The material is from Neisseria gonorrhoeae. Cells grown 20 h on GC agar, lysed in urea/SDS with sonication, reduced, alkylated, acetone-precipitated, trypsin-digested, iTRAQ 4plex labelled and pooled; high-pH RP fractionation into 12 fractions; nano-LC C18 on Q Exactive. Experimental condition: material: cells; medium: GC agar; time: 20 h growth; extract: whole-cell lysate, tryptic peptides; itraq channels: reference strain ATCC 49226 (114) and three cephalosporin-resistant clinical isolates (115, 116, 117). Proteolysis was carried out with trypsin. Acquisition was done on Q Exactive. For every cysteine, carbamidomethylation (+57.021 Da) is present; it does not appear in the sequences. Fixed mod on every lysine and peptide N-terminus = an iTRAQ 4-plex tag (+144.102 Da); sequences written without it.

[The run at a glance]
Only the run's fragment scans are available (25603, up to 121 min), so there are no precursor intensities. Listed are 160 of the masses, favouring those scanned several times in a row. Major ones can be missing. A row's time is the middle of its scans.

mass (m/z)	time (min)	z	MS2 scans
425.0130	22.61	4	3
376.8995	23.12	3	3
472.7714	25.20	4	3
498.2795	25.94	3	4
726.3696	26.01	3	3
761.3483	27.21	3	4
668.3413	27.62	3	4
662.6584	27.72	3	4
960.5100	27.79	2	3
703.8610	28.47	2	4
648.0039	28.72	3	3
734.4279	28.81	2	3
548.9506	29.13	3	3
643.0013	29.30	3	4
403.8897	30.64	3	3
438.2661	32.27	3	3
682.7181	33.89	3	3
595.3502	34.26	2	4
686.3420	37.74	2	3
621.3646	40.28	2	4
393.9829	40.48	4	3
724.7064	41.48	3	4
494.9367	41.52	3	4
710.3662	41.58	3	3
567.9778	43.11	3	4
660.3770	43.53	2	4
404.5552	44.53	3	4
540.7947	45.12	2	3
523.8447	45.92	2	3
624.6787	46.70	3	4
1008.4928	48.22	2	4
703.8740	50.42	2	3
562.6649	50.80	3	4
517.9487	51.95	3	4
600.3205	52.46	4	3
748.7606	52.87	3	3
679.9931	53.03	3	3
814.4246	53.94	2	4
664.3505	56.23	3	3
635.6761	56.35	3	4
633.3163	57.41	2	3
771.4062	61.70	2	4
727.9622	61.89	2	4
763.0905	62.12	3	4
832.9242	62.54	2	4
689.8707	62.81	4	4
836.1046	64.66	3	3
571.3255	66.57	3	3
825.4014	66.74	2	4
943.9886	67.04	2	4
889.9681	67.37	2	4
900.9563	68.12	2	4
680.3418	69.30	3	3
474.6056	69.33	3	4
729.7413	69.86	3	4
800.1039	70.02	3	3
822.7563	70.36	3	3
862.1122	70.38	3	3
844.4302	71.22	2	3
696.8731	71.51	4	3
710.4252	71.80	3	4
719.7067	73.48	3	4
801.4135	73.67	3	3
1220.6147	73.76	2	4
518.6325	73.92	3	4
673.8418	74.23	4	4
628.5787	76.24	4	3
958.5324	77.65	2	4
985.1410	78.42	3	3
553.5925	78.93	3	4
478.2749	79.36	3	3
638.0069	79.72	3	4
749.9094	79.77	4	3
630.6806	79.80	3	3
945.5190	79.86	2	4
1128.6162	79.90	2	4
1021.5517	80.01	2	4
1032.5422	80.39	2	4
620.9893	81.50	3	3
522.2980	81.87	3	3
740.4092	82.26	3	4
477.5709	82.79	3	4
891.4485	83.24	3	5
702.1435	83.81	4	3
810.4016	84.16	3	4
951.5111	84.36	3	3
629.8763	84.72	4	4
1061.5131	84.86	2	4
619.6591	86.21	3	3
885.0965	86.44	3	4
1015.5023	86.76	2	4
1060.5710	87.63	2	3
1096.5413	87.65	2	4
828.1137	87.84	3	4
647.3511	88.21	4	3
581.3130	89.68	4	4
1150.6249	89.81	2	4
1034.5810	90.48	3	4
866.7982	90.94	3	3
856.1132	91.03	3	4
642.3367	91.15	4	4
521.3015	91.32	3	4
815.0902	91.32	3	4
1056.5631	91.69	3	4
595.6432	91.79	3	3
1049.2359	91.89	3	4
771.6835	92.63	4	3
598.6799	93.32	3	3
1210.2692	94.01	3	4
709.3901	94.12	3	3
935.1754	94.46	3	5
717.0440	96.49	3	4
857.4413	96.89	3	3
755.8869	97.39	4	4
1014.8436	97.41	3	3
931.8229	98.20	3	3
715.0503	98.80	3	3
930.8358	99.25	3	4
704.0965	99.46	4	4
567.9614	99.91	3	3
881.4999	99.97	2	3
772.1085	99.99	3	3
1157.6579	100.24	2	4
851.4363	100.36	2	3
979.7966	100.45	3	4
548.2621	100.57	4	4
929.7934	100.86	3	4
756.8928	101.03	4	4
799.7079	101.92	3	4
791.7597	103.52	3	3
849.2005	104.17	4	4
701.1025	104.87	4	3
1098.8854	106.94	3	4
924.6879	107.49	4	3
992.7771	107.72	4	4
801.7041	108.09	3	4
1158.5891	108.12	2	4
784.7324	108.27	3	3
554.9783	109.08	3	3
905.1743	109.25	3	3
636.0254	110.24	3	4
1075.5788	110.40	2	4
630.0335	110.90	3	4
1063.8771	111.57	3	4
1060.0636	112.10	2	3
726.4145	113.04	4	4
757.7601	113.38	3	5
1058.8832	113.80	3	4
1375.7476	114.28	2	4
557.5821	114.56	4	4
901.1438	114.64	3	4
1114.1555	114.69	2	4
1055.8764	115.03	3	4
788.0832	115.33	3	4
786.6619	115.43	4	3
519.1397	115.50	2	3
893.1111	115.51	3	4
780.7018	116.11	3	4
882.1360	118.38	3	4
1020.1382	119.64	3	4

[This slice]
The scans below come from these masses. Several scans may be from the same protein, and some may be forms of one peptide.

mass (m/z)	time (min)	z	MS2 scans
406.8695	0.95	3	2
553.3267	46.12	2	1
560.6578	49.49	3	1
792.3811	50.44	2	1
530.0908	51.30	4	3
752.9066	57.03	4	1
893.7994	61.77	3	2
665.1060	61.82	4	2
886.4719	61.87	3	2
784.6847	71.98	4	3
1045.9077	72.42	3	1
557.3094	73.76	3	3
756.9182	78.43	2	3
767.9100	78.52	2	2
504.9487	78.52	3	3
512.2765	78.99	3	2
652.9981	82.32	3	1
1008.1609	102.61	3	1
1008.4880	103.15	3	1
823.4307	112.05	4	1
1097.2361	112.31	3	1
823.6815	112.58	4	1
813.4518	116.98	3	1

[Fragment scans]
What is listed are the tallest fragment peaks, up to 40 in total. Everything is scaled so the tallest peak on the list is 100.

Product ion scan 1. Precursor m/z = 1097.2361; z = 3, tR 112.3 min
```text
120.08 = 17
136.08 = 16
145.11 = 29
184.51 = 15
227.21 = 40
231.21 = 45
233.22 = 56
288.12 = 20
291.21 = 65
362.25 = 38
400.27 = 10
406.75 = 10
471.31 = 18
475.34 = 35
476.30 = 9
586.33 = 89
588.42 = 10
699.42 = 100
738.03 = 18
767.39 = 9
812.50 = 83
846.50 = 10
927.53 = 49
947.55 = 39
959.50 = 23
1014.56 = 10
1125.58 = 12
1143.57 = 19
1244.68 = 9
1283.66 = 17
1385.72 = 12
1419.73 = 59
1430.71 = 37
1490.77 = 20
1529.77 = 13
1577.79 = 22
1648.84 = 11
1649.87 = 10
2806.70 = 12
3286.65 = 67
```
Match: ALAADLIDSETGEVLASANDEITEELLAK
Chance of being right: 90%
Source protein: DNA-directed RNA polymerase subunit beta (rpoB, Q5F5R5)
Fragment ions:
mz,ion
699.42,b6+
586.33,b5+
812.50,b7+
291.21,y1+
927.53,b8+
947.55,y7+
362.25,y2+
1430.71,b13+
475.34,y3+
145.11,whole tag
288.12,int(ETG)
471.31,b4+
1283.66,b12-H2O+
1529.77,b14+
1125.58,b10-H2O+
400.27,b3+
588.42,y4+
846.50,y6+
1014.56,b9+

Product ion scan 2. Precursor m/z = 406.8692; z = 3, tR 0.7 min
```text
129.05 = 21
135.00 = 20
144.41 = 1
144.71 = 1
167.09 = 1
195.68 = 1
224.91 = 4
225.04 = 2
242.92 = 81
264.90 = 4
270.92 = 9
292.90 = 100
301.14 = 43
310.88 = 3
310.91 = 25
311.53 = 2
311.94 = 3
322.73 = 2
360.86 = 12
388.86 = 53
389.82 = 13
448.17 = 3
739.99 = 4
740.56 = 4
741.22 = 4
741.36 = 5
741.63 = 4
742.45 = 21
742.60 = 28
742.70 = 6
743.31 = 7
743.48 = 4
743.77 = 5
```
Match: unidentified

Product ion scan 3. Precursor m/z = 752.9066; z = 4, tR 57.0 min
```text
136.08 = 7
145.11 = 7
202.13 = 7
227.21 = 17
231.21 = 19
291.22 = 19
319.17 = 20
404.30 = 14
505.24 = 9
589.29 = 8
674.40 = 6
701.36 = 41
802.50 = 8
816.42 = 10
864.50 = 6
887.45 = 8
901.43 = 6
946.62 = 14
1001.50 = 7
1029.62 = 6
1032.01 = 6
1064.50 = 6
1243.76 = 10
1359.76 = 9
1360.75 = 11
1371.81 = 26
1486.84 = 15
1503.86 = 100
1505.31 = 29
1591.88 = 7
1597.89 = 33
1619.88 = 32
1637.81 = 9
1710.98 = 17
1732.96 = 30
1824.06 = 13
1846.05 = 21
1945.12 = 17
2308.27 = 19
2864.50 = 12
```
Match: GKAEKPAEQPELIVYAEPVADGSR + a sodium ion in place of a proton (+21.982 Da) (site open)
Chance of being right: 90%
Source protein: Outer membrane protein assembly factor BamC (bamC, A0AAX2TP07)
Fragment ions:
mz,ion
701.36,y7+
1619.88,b11+
1732.96,b12+
1371.81,b9+
1846.05,b13+
319.17,y3+
2308.27,b17+
1945.12,b14+
946.62,b5+
505.24,y5+
1637.81,y15+
136.08,Y immonium
145.11,whole tag
1591.88,a11+
202.13,b1+
901.43,y9+
674.40,b4+
1064.50,y10+
1032.01,y19++

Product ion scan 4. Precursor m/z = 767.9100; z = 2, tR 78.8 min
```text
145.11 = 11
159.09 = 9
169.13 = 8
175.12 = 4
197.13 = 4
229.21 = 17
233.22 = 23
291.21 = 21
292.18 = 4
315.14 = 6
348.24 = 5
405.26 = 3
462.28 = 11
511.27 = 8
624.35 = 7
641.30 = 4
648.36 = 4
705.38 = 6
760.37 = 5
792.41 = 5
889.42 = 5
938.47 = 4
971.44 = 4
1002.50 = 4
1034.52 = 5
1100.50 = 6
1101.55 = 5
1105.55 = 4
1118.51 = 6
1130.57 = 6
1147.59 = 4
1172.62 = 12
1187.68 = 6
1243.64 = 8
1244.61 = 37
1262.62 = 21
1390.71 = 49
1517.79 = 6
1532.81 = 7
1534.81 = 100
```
Match: FLQLENAFDK with a sodium ion in place of a proton (+21.982 Da); the site is not settled
Chance of being right: 90%
Source protein: DNA-directed RNA polymerase subunit beta (rpoB, Q5F5R5)
Fragment ions:
mz,ion
1534.81,prec+
1244.61,b9+
291.21,y1+
145.11,whole tag
1243.64,y9+
624.35,y4+
1130.57,y8+
889.42,y6+
292.18,b1+
1002.50,y7+
405.26,b2+

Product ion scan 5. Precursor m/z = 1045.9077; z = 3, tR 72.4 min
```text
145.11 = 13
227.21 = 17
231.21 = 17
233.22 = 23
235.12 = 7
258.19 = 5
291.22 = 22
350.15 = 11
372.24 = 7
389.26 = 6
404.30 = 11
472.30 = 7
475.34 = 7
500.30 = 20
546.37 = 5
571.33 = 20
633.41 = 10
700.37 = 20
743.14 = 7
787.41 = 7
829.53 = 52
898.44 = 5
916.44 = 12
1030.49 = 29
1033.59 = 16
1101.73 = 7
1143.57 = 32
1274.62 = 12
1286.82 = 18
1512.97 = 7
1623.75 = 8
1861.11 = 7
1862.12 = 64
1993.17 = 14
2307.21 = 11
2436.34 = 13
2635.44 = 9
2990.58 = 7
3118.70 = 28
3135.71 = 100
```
Match: LNQAESENLMPHDLINAKPVSAAIK
Chance of being right: 99%
Source protein: DNA-directed RNA polymerase subunit beta (rpoB, Q5F5R5)
Fragment ions:
mz,ion
3135.71,prec+
1862.12,y15+
829.53,y7+
1143.57,b9+
1030.49,b8+
291.22,y1+
500.30,b3+
571.33,b4+
700.37,b5+
1286.82,y10+
1993.17,y16+
145.11,whole tag
2436.34,y20+
1274.62,b10+
916.44,b7+
404.30,y2+
2307.21,b18+
350.15,int(PHD)
633.41,y5+
1623.75,b13+
372.24,b2+
1512.97,y12+
472.30,a3+
1101.73,y8+
235.12,int(PH)
475.34,y3+
787.41,b6+
546.37,y4+
258.19,b1+
898.44,b7-H2O+

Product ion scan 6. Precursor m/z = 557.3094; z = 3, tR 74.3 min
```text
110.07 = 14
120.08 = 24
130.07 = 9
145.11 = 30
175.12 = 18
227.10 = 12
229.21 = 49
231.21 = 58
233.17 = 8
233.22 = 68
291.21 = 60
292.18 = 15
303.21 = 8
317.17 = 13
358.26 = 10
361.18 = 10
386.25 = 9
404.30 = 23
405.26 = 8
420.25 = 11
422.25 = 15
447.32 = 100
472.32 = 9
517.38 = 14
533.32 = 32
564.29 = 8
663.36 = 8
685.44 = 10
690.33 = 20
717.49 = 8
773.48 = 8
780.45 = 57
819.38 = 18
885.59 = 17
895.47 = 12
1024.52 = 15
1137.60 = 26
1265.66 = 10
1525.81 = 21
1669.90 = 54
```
Relative to scan 4, the neutral mass is about 135.10 Da heavier. The peaks in common include that scan's b1+. Moved by the same mass: scan 4's y6+ to 1024.52 (y7+ here), y7+ to 1137.60 (y8+ here), y8+ to 1265.66 (y9+ here).
Match: FLQLEN[Deamidated]AFDKR
Chance of being right: 99%
Source protein: DNA-directed RNA polymerase subunit beta (rpoB, Q5F5R5)
Fragment ions:
mz,ion
447.32,y2+
780.45,y5+
533.32,b3+
145.11,whole tag
1137.60,y8+
120.08,F immonium
175.12,y1+
292.18,b1+
1024.52,y7+
895.47,y6+
1265.66,y9+

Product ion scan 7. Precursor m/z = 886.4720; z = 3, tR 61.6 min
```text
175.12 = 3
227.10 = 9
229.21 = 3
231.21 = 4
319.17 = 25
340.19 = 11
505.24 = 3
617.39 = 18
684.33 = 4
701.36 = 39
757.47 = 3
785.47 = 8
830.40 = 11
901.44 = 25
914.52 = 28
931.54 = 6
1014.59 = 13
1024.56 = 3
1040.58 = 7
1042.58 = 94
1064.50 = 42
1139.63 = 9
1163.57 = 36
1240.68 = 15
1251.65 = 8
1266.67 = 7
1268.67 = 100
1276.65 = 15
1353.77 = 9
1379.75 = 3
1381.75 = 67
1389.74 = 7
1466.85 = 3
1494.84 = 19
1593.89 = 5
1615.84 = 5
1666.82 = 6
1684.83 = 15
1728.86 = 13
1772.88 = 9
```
Relative to scan 3, this peptide measures about 351.20 Da lighter. The peaks in common include scan 3's y3+, y5+, y7+, y9+ and y10+. Moved by the same mass: scan 3's b11+ to 1268.67 (b9+ here), b12+ to 1381.75 (b10+ here), b13+ to 1494.84 (b11+ here).
Match: AEKPAEQPELIVYAEPVADGSR
Chance of being right: 99%
Source protein: Outer membrane protein assembly factor BamC (bamC, A0AAX2TP07)
Fragment ions:
mz,ion
1268.67,b9+
1042.58,b7+
1381.75,b10+
1064.50,y10+
701.36,y7+
1163.57,y11+
914.52,b6+
901.44,y9+
319.17,y3+
1494.84,b11+
617.39,b3+
1240.68,a9+
1276.65,y12+
1014.59,a7+
830.40,y8+
340.19,int(PEL)
227.10,int(PE)
1139.63,b8+
1353.77,a10+
1251.65,b9-NH3+
785.47,b5+
1389.74,y13+
1615.84,y15+
684.33,y7-NH3+
1024.56,b7-H2O+
1466.85,a11+
505.24,y5+
175.12,y1+

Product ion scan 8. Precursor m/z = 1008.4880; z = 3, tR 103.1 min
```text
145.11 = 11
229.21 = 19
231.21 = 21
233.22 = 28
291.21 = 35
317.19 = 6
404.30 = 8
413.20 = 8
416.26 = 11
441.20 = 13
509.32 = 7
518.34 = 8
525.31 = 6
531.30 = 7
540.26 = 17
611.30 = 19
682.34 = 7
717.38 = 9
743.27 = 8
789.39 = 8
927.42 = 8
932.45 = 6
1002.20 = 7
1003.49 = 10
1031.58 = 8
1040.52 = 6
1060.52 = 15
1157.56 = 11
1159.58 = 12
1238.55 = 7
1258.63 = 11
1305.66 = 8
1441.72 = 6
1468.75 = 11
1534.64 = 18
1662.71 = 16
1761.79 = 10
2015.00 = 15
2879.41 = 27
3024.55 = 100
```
Match: EFFGSSQLSQFMDQTN[Deamidated]PLSEVTNK
Chance of being right: 30%
Lower-ranked matches: EFFGSSQLSQFMDQ[Deamidated]TNPLSEVTNK (confidence 10%); EFFGSSQLSQ[Deamidated]FMDQTNPLSEVTNK (confidence 10%)
Source protein: a variant or close relative of DNA-directed RNA polymerase subunit beta (rpoB, Q5F5R5), if the peptide is right
Fragment ions for the leading candidate:
mz,ion
291.21,y1+
145.11,whole tag
717.38,y5-NH3+
1031.58,y8+
927.42,b7+
1040.52,b8+

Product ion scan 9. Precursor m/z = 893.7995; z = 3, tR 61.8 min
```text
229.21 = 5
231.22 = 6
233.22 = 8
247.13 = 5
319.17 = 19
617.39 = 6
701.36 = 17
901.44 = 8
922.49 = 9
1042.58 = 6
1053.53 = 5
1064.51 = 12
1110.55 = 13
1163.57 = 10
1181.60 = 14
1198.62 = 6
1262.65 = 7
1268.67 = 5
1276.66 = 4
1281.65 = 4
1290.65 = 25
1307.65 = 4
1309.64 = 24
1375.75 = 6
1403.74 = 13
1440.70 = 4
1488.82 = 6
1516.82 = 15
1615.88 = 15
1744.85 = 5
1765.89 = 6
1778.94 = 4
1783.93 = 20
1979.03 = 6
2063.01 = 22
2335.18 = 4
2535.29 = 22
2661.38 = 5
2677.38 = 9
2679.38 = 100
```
Against scan 7, the neutral mass is about 21.98 Da heavier. Recurring here: scan 7's b3+, b7+, y3+, y7+, y9+, y10+, y11+ and y12+. Shifted by that mass: that scan's b9+ to 1290.65, b10+ to 1403.74, b11+ to 1516.82.
Match: AEKPAEQPELIVYAEPVADGSR, carrying a sodium ion in place of a proton (+21.982 Da) at an undetermined site
Chance of being right: 90%
Source protein: Outer membrane protein assembly factor BamC (bamC, A0AAX2TP07)
Fragment ions:
mz,ion
2679.38,prec+
1290.65,b9+
2063.01,y19+
319.17,y3+
701.36,y7+
1615.88,b12+
1516.82,b11+
1403.74,b10+
1064.51,y10+
1163.57,y11+
901.44,y9+
1262.65,a9+
617.39,b3+
1042.58,b7+
1488.82,a11+
1765.89,y16+
1979.03,b15+
1778.94,b13+
2335.18,y20+
1276.66,y12+

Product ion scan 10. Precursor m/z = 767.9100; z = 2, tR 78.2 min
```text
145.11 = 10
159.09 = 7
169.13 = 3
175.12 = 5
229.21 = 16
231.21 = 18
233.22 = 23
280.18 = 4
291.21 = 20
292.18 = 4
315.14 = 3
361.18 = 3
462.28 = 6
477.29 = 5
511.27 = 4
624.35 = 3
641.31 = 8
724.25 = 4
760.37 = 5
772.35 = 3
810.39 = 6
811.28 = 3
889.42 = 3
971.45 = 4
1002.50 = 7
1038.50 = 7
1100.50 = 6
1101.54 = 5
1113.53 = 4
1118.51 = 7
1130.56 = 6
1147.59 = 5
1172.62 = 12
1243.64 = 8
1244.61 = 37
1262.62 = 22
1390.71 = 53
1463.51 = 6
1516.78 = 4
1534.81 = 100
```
Same precursor as scan 4. Recurring here: scan 4's b1+, b9+, y1+, y4+, y6+, y7+, y8+ and y9+.
Match: FLQLENAFDK plus a sodium ion in place of a proton (+21.982 Da), site not determined
Chance of being right: 90%
Source protein: DNA-directed RNA polymerase subunit beta (rpoB, Q5F5R5)
Fragment ions:
mz,ion
1534.81,prec+
1244.61,b9+
291.21,y1+
145.11,whole tag
1243.64,y9+
1002.50,y7+
1130.56,y8+
292.18,b1+
1113.53,y8-NH3+
889.42,y6+
624.35,y4+
361.18,y5-NH3++

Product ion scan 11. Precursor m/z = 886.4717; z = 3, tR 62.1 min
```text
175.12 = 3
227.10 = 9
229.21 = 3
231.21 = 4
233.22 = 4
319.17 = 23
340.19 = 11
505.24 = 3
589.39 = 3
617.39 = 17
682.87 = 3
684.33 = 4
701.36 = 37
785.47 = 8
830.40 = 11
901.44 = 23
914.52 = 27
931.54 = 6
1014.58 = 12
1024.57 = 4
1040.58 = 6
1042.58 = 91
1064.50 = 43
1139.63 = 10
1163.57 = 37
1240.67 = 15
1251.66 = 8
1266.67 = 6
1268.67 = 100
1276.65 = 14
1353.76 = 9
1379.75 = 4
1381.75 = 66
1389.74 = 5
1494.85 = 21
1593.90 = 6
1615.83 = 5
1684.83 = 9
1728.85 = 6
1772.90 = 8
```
The same precursor as scan 7. Recurring here: that scan's y7+, y8+, y9+, y10+, y11+, y12+, y13+ and y15+.
Match: AEKPAEQPELIVYAEPVADGSR
Chance of being right: 99%
Source protein: Outer membrane protein assembly factor BamC (bamC, A0AAX2TP07)
Fragment ions:
mz,ion
1268.67,b9+
1042.58,b7+
1381.75,b10+
1064.50,y10+
1163.57,y11+
701.36,y7+
914.52,b6+
901.44,y9+
319.17,y3+
1494.85,b11+
617.39,b3+
1240.67,a9+
1276.65,y12+
1014.58,a7+
830.40,y8+
340.19,int(PEL)
1139.63,b8+
1353.76,a10+
227.10,int(PE)
785.47,b5+
1593.90,b12+
1389.74,y13+
1615.83,y15+
1024.57,b7-H2O+
684.33,y7-NH3+
505.24,y5+
682.87,b10-NH3++
175.12,y1+
589.39,a3+

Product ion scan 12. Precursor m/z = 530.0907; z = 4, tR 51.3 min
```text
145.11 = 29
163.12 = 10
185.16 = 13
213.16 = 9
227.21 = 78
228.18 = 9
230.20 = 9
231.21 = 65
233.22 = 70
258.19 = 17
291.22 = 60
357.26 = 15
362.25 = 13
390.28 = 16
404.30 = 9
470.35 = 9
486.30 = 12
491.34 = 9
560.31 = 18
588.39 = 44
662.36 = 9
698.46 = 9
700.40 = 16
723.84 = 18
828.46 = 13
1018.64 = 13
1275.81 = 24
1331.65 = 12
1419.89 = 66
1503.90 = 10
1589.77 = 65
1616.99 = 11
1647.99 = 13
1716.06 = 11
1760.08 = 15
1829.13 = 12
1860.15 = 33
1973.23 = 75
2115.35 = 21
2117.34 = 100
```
Match: LVILDKEASKPTVK
Chance of being right: 99%
Source protein: DNA-directed RNA polymerase subunit beta (rpoB, Q5F5R5)
Fragment ions:
mz,ion
2117.34,prec+
1419.89,y9+
291.22,y1+
588.39,y4+
1860.15,y13+
145.11,whole tag
560.31,int(KEAS)
258.19,b1+
390.28,y2+
357.26,b2+
1647.99,y11+
1018.64,y7+
491.34,y3+
230.20,a1+
698.46,b5+
470.35,b3+

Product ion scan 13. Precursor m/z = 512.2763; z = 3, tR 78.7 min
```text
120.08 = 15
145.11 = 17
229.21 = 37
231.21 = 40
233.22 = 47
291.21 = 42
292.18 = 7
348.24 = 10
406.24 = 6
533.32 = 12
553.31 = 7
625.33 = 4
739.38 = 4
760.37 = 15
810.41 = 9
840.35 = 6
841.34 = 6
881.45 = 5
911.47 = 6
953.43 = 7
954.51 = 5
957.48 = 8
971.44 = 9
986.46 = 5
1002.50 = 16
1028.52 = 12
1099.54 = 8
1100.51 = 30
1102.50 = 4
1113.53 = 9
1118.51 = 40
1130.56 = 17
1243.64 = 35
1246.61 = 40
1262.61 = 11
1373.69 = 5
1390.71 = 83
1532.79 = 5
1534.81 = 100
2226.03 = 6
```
The same neutral mass as scan 4, at another charge and at about the same time. The peaks in common include that scan's b1+, y1+, y7+, y8+ and y9+.
Match: FLQLENAFDK and a sodium ion in place of a proton (+21.982 Da), position not fixed by the fragments
Chance of being right: 90%
Source protein: DNA-directed RNA polymerase subunit beta (rpoB, Q5F5R5)
Fragment ions:
mz,ion
1534.81,prec+
291.21,y1+
1243.64,y9+
1130.56,y8+
145.11,whole tag
1002.50,y7+
120.08,F immonium
533.32,b3+
1113.53,y8-NH3+
553.31,y3+
292.18,b1+
406.24,y2+
911.47,b6+

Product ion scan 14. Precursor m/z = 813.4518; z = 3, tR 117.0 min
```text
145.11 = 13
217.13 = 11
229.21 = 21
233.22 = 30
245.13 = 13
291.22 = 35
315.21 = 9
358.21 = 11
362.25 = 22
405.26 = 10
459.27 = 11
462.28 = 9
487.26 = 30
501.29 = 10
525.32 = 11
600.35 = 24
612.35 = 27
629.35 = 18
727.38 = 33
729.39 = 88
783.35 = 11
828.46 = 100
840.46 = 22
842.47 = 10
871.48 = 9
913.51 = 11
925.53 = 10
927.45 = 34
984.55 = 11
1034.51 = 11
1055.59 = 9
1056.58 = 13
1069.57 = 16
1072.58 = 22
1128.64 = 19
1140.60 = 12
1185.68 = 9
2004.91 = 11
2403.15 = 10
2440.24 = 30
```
Match: ENVLEVPFLLATQIDSYAK
Chance of being right: 99%
Source protein: DNA-directed RNA polymerase subunit beta (rpoB, Q5F5R5)
Fragment ions:
mz,ion
828.46,b6+
729.39,b5+
291.22,y1+
727.38,y5+
487.26,b3+
612.35,y4+
600.35,b4+
840.46,y6+
362.25,y2+
1072.58,b8+
1069.57,y8+
245.13,int(PF)
145.11,whole tag
1140.60,y9+
459.27,a3+
525.32,y3+
358.21,int(PFL)
217.13,int(PF-CO)

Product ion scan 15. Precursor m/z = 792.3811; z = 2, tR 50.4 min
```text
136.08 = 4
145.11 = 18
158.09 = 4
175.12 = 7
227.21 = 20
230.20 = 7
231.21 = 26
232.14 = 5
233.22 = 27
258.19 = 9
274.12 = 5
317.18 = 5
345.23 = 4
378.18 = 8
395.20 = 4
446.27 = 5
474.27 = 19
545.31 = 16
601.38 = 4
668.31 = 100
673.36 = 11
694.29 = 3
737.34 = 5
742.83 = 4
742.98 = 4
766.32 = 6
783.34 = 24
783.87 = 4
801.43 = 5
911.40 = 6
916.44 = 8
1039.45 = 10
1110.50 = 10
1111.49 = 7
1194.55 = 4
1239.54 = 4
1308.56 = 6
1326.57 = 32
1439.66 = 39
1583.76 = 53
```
Match: LSEAQQN[Deamidated]SWYGR
Chance of being right: 99%
Source protein: DNA-directed RNA polymerase subunit beta (rpoB, Q5F5R5)
Fragment ions:
mz,ion
668.31,y5+
1583.76,prec+
1326.57,y11+
783.34,y6+
474.27,b3+
145.11,whole tag
545.31,b4+
673.36,b5+
1110.50,y9+
1039.45,y8+
258.19,b1+
916.44,b7+
378.18,y3-NH3+
175.12,y1+
230.20,a1+
911.40,y7+
1308.56,y11-H2O+
766.32,y6-NH3+
446.27,a3+
274.12,int(SW)
232.14,y2+
801.43,b6+
345.23,b2+
136.08,Y immonium
395.20,y3+
1239.54,y10+
783.87,prec-NH3++
158.09,y1-NH3+

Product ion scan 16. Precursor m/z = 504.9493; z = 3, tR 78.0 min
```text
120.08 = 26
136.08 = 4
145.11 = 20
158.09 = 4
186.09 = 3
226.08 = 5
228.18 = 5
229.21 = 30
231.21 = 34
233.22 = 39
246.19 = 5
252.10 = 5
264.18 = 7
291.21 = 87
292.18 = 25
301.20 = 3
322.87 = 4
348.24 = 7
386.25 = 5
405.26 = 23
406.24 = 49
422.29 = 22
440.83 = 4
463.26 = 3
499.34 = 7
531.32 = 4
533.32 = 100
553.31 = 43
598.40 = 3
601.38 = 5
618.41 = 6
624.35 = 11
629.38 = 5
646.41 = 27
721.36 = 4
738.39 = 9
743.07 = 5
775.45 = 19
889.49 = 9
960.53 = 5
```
Relative to scan 4, the neutral mass is about 21.98 Da lighter. Shared peaks include scan 4's b1+, b2+, y1+ and y4+.
Match: FLQLENAFDK
Chance of being right: 99%
Source protein: DNA-directed RNA polymerase subunit beta (rpoB, Q5F5R5)
Fragment ions:
mz,ion
533.32,b3+
291.21,y1+
406.24,y2+
553.31,y3+
646.41,b4+
120.08,F immonium
292.18,b1+
405.26,b2+
145.11,whole tag
775.45,b5+
624.35,y4+
738.39,y5+
889.49,b6+
264.18,a1+
618.41,a4+
960.53,b7+
629.38,b4-NH3+
721.36,y5-NH3+
158.09,int(NA-CO)
186.09,int(NA)

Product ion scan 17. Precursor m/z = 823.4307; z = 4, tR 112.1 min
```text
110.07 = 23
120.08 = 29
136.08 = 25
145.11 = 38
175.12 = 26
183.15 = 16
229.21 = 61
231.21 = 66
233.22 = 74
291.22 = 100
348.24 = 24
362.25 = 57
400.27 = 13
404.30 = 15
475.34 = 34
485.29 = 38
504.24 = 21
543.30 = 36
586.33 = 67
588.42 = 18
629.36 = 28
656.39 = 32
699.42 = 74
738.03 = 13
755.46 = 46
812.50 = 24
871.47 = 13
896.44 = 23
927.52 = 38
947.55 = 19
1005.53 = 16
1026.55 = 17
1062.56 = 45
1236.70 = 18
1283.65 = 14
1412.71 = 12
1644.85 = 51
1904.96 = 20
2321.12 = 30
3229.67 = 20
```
Relative to scan 1, this peptide measures about 1.01 Da heavier. Shared peaks include that scan's b6+, b7+, b8+, y1+, y2+, y3+, y4+ and y7+.
Match: ALAADLIDSETGEVLASAN[Deamidated]DEITEELLAK
Chance of being right: 65%
Lower-ranked matches: ALAADLIDSETGEVLASANDEITEELLAK at M+1 (confidence 20%)
The extra dalton could be deamidation or an isotope peak.
Source protein: DNA-directed RNA polymerase subunit beta (rpoB, Q5F5R5)
Fragment ions for the leading candidate:
mz,ion
291.22,y1+
699.42,b6+
586.33,b5+
362.25,y2+
145.11,whole tag
927.52,b8+
475.34,y3+
812.50,b7+
947.55,y7+
588.42,y4+
1283.65,b12-H2O+
400.27,b3+
1412.71,b13-H2O+

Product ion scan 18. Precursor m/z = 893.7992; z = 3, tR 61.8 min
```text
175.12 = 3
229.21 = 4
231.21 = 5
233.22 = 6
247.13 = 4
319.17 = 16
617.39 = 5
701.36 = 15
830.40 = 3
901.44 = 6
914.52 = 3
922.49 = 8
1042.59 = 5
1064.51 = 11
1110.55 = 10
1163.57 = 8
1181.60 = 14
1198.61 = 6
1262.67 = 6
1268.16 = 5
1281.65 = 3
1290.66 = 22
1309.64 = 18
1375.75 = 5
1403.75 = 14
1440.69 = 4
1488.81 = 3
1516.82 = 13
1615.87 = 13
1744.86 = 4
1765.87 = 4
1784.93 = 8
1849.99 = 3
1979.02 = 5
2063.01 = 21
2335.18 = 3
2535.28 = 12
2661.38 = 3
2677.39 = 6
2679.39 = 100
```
The same precursor as scan 9 and at about the same time. Recurring here: that scan's y3+, y7+, y9+, y10+, y11+, y16+, y19+ and y20+.
Match: AEKPAEQPELIVYAEPVADGSR and a sodium ion in place of a proton (+21.982 Da), position not fixed by the fragments
Chance of being right: 90%
Source protein: Outer membrane protein assembly factor BamC (bamC, A0AAX2TP07)
Fragment ions:
mz,ion
2679.39,prec+
1290.66,b9+
2063.01,y19+
319.17,y3+
701.36,y7+
1403.75,b10+
1516.82,b11+
1615.87,b12+
1064.51,y10+
1163.57,y11+
901.44,y9+
1262.67,a9+
1979.02,b15+
1375.75,a10+
617.39,b3+
1042.59,b7+
1765.87,y16+
175.12,y1+
2335.18,y20+
830.40,y8+
1849.99,b14+
914.52,b6+

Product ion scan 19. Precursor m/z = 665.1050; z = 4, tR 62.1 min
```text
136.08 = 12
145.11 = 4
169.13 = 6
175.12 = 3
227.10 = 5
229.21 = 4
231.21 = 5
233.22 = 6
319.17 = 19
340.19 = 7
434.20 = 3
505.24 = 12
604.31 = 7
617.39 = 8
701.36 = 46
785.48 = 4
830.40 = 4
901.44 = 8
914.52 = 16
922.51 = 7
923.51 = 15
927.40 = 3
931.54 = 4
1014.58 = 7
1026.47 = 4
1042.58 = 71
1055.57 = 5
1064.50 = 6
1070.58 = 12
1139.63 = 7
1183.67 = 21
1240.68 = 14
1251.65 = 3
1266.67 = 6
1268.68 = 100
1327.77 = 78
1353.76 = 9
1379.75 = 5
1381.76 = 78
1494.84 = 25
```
Same neutral mass as scan 11, at another charge and at about the same time. Shared peaks include scan 11's b11+, y1+, y3+, y5+, y7+, y8+, y9+ and y10+.
Match: AEKPAEQPELIVYAEPVADGSR
Chance of being right: 99%
Source protein: Outer membrane protein assembly factor BamC (bamC, A0AAX2TP07)
Fragment ions:
mz,ion
1268.68,b9+
1381.76,b10+
1042.58,b7+
701.36,y7+
1494.84,b11+
319.17,y3+
914.52,b6+
1240.68,a9+
505.24,y5+
136.08,Y immonium
1353.76,a10+
617.39,b3+
901.44,y9+
340.19,int(PEL)
1014.58,a7+
1139.63,b8+
604.31,y6+
1064.50,y10+
227.10,int(PE)
785.48,b5+
830.40,y8+
145.11,whole tag
1251.65,b9-NH3+
175.12,y1+
434.20,y4+

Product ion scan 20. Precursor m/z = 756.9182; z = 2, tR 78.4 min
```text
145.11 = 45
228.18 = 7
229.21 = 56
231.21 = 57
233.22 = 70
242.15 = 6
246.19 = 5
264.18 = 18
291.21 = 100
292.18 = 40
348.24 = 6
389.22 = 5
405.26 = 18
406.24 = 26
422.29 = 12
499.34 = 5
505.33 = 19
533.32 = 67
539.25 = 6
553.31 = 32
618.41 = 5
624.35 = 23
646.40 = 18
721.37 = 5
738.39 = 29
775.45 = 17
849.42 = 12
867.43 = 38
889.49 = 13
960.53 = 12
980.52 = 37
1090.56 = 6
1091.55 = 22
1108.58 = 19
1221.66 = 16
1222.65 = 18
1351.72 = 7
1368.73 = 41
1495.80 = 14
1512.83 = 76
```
Same neutral mass as scan 16, in a different charge state and at about the same time. Shared peaks include that scan's b5+, b6+, b7+, y1+, y2+, y3+, y4+ and y5+.
Match: FLQLENAFDK
Chance of being right: 99%
Source protein: DNA-directed RNA polymerase subunit beta (rpoB, Q5F5R5)
Fragment ions:
mz,ion
291.21,y1+
1512.83,prec+
533.32,b3+
145.11,whole tag
292.18,b1+
867.43,y6+
980.52,y7+
553.31,y3+
738.39,y5+
406.24,y2+
624.35,y4+
1091.55,y8-NH3+
1108.58,y8+
505.33,a3+
405.26,b2+
646.40,b4+
264.18,a1+
775.45,b5+
1221.66,y9+
889.49,b6+
960.53,b7+
849.42,y6-H2O+
1090.56,b8-NH3+
242.15,int(LQ)
618.41,a4+
721.37,y5-NH3+
389.22,y2-NH3+

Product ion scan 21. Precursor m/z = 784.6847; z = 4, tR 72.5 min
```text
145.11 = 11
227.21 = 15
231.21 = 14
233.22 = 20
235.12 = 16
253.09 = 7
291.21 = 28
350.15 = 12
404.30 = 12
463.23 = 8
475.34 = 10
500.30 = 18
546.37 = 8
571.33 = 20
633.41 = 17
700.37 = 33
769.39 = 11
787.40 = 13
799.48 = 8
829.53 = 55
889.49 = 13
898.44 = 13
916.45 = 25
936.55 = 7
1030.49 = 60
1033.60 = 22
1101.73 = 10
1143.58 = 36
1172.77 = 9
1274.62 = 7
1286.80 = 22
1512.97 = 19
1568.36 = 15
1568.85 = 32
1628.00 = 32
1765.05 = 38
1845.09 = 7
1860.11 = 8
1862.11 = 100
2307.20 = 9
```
The same neutral mass as scan 5, in a different charge state and at about the same time. The peaks in common include scan 5's y2+, y3+, y4+, y5+, y7+, y10+, y12+ and y15+.
Match: LNQAESENLMPHDLINAKPVSAAIK
Chance of being right: 99%
Source protein: DNA-directed RNA polymerase subunit beta (rpoB, Q5F5R5)
Fragment ions:
mz,ion
1862.11,y15+
1030.49,b8+
829.53,y7+
1765.05,y14+
1143.58,b9+
1628.00,y13+
291.21,y1+
916.45,b7+
1286.80,y10+
571.33,b4+
1512.97,y12+
500.30,b3+
633.41,y5+
235.12,int(PH)
1568.36,prec++
787.40,b6+
898.44,b7-H2O+
404.30,y2+
350.15,int(PHD)
145.11,whole tag
769.39,b6-H2O+
475.34,y3+
1172.77,y9+
2307.20,b18+
463.23,int(PHDL)
546.37,y4+
253.09,int(HD)
1274.62,b10+
1845.09,y15-NH3+

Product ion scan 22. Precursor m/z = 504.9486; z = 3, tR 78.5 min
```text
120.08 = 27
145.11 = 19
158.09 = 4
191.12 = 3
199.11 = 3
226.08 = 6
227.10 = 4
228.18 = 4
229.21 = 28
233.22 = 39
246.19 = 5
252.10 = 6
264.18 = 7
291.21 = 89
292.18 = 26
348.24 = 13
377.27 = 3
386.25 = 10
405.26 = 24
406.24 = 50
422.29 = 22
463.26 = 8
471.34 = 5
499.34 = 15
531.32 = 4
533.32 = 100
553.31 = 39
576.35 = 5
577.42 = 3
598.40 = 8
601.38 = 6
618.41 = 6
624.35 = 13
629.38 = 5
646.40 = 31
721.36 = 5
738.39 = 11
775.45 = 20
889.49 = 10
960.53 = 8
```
The same precursor as scan 16. The peaks in common include scan 16's b5+, b6+, b7+, y1+, y2+, y3+, y4+ and y5+.
Match: FLQLENAFDK
Chance of being right: 99%
Source protein: DNA-directed RNA polymerase subunit beta (rpoB, Q5F5R5)
Fragment ions:
mz,ion
533.32,b3+
291.21,y1+
406.24,y2+
553.31,y3+
646.40,b4+
120.08,F immonium
292.18,b1+
405.26,b2+
775.45,b5+
145.11,whole tag
624.35,y4+
738.39,y5+
889.49,b6+
960.53,b7+
264.18,a1+
618.41,a4+
629.38,b4-NH3+
721.36,y5-NH3+
377.27,a2+

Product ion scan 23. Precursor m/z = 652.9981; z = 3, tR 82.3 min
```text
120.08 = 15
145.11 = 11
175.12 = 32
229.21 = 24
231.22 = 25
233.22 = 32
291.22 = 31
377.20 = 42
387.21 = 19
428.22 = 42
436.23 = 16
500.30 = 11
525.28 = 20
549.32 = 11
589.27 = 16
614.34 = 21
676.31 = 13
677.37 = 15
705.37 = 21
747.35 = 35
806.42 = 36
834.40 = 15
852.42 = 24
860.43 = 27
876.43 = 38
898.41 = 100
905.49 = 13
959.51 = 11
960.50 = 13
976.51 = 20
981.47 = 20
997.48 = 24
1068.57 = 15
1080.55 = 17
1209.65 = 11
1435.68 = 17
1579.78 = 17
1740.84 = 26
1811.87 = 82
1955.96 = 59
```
Match: PGEPPTEEAVEQLFNR
Chance of being right: 99%
Source protein: DNA-directed RNA polymerase subunit beta (rpoB, Q5F5R5)
Fragment ions:
mz,ion
428.22,b3+
806.42,y6+
175.12,y1+
852.42,b7+
705.37,b6-H2O+
976.51,y8+
525.28,b4+
981.47,b8+
436.23,y3+
677.37,y5+
834.40,b7-H2O+
120.08,F immonium
905.49,y7+
549.32,y4+
145.11,whole tag

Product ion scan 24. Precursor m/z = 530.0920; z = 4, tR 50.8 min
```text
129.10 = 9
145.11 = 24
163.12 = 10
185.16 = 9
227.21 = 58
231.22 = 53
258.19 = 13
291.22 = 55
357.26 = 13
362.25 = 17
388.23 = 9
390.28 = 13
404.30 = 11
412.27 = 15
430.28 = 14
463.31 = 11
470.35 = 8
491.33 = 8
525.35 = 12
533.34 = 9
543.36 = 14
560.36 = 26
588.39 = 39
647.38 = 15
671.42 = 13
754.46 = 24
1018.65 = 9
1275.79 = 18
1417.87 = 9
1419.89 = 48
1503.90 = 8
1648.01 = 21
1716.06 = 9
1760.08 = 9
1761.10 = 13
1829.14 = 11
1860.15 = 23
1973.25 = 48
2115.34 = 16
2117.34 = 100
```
Same precursor as scan 12. Recurring here: that scan's y1+, y2+, y3+, y4+, y7+, y9+, y11+ and y13+.
Match: LVILDKEASKPTVK
Chance of being right: 99%
Source protein: DNA-directed RNA polymerase subunit beta (rpoB, Q5F5R5)
Fragment ions:
mz,ion
2117.34,prec+
291.22,y1+
1419.89,y9+
588.39,y4+
145.11,whole tag
1860.15,y13+
1648.01,y11+
357.26,b2+
1761.10,y12+
258.19,b1+
390.28,y2+
1018.65,y7+
491.33,y3+
470.35,b3+

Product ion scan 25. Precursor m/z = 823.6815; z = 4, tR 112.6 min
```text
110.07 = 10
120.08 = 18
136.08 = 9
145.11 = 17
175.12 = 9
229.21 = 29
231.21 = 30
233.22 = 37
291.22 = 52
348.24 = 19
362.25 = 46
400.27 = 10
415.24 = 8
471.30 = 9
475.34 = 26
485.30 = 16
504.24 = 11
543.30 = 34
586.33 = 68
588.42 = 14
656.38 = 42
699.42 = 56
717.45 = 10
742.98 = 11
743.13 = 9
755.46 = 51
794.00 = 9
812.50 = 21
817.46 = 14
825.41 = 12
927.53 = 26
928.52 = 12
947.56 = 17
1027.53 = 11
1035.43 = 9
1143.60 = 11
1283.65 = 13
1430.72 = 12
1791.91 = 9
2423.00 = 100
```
Match: ALAADLIDSETGEVLASAN[Deamidated]DEITEELLAK at M+1
Chance of being right: 70%
Lower-ranked matches: ALAADLIDSETGEVLASANDEITEELLAK at M+2 (confidence 20%)
The extra dalton could be deamidation or an isotope peak.
Source protein: DNA-directed RNA polymerase subunit beta (rpoB, Q5F5R5)
Fragment ions for the leading candidate:
mz,ion
586.33,b5+
699.42,b6+
291.22,y1+
362.25,y2+
475.34,y3+
927.53,b8+
812.50,b7+
145.11,whole tag
947.56,y7+
588.42,y4+
1283.65,b12-H2O+
1430.72,b13+
1143.60,b10+
717.45,y5+
400.27,b3+
471.30,b4+
415.24,y6-NH3++

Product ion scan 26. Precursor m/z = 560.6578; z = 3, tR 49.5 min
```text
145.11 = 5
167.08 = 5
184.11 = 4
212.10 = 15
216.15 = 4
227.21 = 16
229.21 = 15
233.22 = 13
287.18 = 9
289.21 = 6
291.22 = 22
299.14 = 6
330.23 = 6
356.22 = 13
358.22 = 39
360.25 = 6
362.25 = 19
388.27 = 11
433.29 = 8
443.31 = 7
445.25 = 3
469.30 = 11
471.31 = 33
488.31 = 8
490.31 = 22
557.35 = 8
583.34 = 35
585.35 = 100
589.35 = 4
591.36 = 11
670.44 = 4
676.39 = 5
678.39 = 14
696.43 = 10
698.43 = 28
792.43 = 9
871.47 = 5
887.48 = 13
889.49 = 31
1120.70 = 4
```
Match: unidentified

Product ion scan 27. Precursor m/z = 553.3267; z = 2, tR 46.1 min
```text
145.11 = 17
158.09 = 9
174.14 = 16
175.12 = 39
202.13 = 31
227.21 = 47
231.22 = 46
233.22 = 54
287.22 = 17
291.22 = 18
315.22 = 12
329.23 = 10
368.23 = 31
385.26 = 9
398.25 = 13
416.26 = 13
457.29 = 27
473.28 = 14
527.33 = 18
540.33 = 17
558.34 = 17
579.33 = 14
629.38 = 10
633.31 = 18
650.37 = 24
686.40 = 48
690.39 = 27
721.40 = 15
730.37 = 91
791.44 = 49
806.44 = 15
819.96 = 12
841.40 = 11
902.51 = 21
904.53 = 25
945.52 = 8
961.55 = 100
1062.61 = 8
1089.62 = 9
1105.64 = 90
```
Match: GITYAAPLR
Chance of being right: 99%
Source protein: DNA-directed RNA polymerase subunit beta (rpoB, Q5F5R5)
Fragment ions:
mz,ion
1105.64,prec+
791.44,y7+
175.12,y1+
368.23,y3-NH3+
202.13,b1+
690.39,y6+
904.53,y8+
650.37,b5+
527.33,y5+
287.22,a2+
145.11,whole tag
174.14,a1+
721.40,b6+
579.33,b4+
398.25,b3-H2O+
416.26,b3+
315.22,b2+
385.26,y3+
158.09,y1-NH3+

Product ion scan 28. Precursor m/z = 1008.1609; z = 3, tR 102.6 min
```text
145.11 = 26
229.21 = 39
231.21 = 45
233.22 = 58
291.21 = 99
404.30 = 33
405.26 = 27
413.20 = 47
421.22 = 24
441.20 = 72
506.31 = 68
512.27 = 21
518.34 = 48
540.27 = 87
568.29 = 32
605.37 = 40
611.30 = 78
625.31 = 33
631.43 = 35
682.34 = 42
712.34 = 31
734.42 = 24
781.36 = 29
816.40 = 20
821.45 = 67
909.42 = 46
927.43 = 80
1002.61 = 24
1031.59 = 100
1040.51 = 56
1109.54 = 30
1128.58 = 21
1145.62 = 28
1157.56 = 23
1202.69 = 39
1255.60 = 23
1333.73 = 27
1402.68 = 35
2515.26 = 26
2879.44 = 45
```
Match: EFFGSSQLSQFMDQTNPLSEVTNK
Chance of being right: 99%
Source protein: a variant or close relative of DNA-directed RNA polymerase subunit beta (rpoB, Q5F5R5)
Fragment ions:
mz,ion
1031.59,y8+
291.21,y1+
927.43,b7+
506.31,y3+
821.45,y6+
1040.51,b8+
909.42,b7-H2O+
605.37,y4+
1402.68,b11+
625.31,b4+
568.29,b3+
712.34,b5+
1109.54,b9-H2O+
781.36,b6-H2O+
1145.62,y9+
405.26,y2+
145.11,whole tag
421.22,b2+
734.42,y5+
1255.60,b10+

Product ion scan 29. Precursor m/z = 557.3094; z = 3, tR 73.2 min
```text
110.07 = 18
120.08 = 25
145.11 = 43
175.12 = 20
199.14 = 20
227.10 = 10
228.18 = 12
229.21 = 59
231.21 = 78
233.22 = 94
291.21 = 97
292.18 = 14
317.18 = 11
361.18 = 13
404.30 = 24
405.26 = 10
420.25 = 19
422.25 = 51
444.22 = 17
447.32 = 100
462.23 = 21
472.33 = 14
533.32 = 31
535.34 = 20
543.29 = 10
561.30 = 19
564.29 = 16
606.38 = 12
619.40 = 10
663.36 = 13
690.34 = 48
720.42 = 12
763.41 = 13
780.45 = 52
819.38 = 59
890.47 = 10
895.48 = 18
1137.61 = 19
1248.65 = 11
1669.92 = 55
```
The same precursor as scan 6. Recurring here: that scan's b1+, b3+, y1+, y2+, y5+, y6+ and y8+.
Match: FLQLEN[Deamidated]AFDKR
Chance of being right: 99%
Source protein: DNA-directed RNA polymerase subunit beta (rpoB, Q5F5R5)
Fragment ions:
mz,ion
447.32,y2+
1669.92,prec+
780.45,y5+
145.11,whole tag
533.32,b3+
120.08,F immonium
175.12,y1+
1137.61,y8+
895.48,y6+
292.18,b1+
405.26,b2+
890.47,b6+

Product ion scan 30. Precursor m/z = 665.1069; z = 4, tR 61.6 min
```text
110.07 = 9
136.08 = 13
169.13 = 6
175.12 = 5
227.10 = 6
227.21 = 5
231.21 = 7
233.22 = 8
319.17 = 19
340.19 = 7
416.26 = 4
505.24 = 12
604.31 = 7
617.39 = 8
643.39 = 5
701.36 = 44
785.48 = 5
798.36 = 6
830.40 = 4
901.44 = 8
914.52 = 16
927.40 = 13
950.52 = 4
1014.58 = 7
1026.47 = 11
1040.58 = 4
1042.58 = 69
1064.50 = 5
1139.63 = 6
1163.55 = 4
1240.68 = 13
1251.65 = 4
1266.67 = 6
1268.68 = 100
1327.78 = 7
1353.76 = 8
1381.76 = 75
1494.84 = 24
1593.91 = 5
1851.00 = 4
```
Same neutral mass as scan 7, in a different charge state and at about the same time. Recurring here: scan 7's b11+, y1+, y3+, y5+, y7+, y8+, y9+ and y10+.
Match: AEKPAEQPELIVYAEPVADGSR
Chance of being right: 99%
Source protein: Outer membrane protein assembly factor BamC (bamC, A0AAX2TP07)
Fragment ions:
mz,ion
1268.68,b9+
1381.76,b10+
1042.58,b7+
701.36,y7+
1494.84,b11+
319.17,y3+
914.52,b6+
136.08,Y immonium
1240.68,a9+
505.24,y5+
1353.76,a10+
617.39,b3+
901.44,y9+
340.19,int(PEL)
604.31,y6+
1014.58,a7+
1139.63,b8+
227.10,int(PE)
1064.50,y10+
1593.91,b12+
175.12,y1+
785.48,b5+
830.40,y8+
1251.65,b9-NH3+
Probably mixed in: GITINTSHVEYETETR [z=3] - b3+ 416.26, b5+ 643.39, y7+ 927.40, y8+ 1026.47

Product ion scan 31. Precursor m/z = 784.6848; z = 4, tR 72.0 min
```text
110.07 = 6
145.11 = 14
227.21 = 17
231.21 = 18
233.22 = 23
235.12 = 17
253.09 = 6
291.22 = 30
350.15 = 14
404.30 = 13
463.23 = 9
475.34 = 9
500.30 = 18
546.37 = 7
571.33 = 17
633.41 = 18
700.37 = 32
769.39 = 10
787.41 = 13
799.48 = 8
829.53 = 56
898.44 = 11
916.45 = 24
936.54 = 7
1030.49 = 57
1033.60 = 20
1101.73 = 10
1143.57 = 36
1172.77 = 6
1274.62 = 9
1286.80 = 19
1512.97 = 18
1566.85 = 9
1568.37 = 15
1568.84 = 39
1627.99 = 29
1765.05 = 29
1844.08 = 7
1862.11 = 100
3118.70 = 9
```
Same precursor as scan 21. Recurring here: that scan's y5+, y7+, y9+, y10+, y12+, y13+, y14+ and y15+.
Match: LNQAESENLMPHDLINAKPVSAAIK
Chance of being right: 99%
Source protein: DNA-directed RNA polymerase subunit beta (rpoB, Q5F5R5)
Fragment ions:
mz,ion
1862.11,y15+
1030.49,b8+
829.53,y7+
1143.57,b9+
291.22,y1+
1627.99,y13+
1765.05,y14+
916.45,b7+
1286.80,y10+
1512.97,y12+
500.30,b3+
633.41,y5+
571.33,b4+
235.12,int(PH)
1568.37,prec++
145.11,whole tag
350.15,int(PHD)
404.30,y2+
787.41,b6+
898.44,b7-H2O+
769.39,b6-H2O+
1101.73,y8+
1274.62,b10+
475.34,y3+
463.23,int(PHDL)
546.37,y4+
1844.08,y15-H2O+
253.09,int(HD)
1172.77,y9+
110.07,H immonium

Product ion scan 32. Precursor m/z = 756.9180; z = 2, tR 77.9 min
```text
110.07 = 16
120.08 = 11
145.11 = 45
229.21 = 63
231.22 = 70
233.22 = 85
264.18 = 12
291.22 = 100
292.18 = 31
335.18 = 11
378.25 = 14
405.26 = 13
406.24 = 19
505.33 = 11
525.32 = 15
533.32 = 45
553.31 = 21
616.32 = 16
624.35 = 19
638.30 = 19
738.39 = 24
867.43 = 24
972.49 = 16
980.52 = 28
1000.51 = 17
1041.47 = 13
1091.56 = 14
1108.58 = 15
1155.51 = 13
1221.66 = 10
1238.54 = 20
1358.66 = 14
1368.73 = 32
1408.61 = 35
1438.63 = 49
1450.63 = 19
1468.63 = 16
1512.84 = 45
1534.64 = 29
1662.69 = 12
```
Same precursor as scan 20. Shared peaks include that scan's y2+, y3+, y4+, y5+, y6+, y7+, y8+ and y9+.
Match: FLQLENAFDK
Chance of being right: 99%
Source protein: DNA-directed RNA polymerase subunit beta (rpoB, Q5F5R5)
Fragment ions:
mz,ion
291.22,y1+
533.32,b3+
1512.84,prec+
145.11,whole tag
292.18,b1+
980.52,y7+
738.39,y5+
867.43,y6+
553.31,y3+
406.24,y2+
624.35,y4+
1108.58,y8+
1091.56,y8-NH3+
405.26,b2+
264.18,a1+
505.33,a3+
120.08,F immonium
1221.66,y9+

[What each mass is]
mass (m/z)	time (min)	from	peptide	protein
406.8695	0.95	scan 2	no label	-
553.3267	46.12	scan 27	GITYAAPLR	rpoB
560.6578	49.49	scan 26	no label	-
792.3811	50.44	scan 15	LSEAQQN[Deamidated]SWYGR	rpoB
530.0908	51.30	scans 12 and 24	LVILDKEASKPTVK	rpoB
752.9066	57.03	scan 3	GKAEKPAEQPELIVYAEPVADGSR plus a sodium ion in place of a proton (+21.982 Da), site not determined	bamC
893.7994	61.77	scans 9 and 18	AEKPAEQPELIVYAEPVADGSR and a sodium ion in place of a proton (+21.982 Da), position not fixed by the fragments	bamC
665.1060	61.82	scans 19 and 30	AEKPAEQPELIVYAEPVADGSR	bamC
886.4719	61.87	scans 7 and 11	AEKPAEQPELIVYAEPVADGSR	bamC
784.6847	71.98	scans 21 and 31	LNQAESENLMPHDLINAKPVSAAIK	rpoB
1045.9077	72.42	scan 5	LNQAESENLMPHDLINAKPVSAAIK	rpoB
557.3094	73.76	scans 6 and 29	FLQLEN[Deamidated]AFDKR	rpoB
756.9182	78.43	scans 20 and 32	FLQLENAFDK	rpoB
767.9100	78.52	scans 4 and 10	FLQLENAFDK with a sodium ion in place of a proton (+21.982 Da) (unlocalised)	rpoB
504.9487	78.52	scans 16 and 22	FLQLENAFDK	rpoB
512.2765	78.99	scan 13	FLQLENAFDK and a sodium ion in place of a proton (+21.982 Da), position not fixed by the fragments	rpoB
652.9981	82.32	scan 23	PGEPPTEEAVEQLFNR	rpoB
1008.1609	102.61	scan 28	EFFGSSQLSQFMDQTNPLSEVTNK	a variant or close relative of rpoB
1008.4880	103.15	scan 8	EFFGSSQLSQFMDQTN[Deamidated]PLSEVTNK (only a guess)	a variant or close relative of rpoB, if the peptide is right
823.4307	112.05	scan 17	ALAADLIDSETGEVLASAN[Deamidated]DEITEELLAK (uncertain)	rpoB
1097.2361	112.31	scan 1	ALAADLIDSETGEVLASANDEITEELLAK	rpoB
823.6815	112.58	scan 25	ALAADLIDSETGEVLASAN[Deamidated]DEITEELLAK at M+1 (uncertain)	rpoB
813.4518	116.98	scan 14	ENVLEVPFLLATQIDSYAK	rpoB

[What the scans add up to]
- Scans 1, 4, 5, 6, 10, 12, 13, 14, 15, 16, 17, 20, 21, 22, 23, 24, 25, 27, 28, 29, 31 and 32: 10 peptides of DNA-directed RNA polymerase subunit beta (rpoB, Q5F5R5) or of its close relatives. Scan 8 may belong here too.
- Scans 3, 7, 9, 11, 18, 19 and 30: 2 peptides of Outer membrane protein assembly factor BamC (bamC, A0AAX2TP07). These scans cover residues 347-370 of its 398 residues.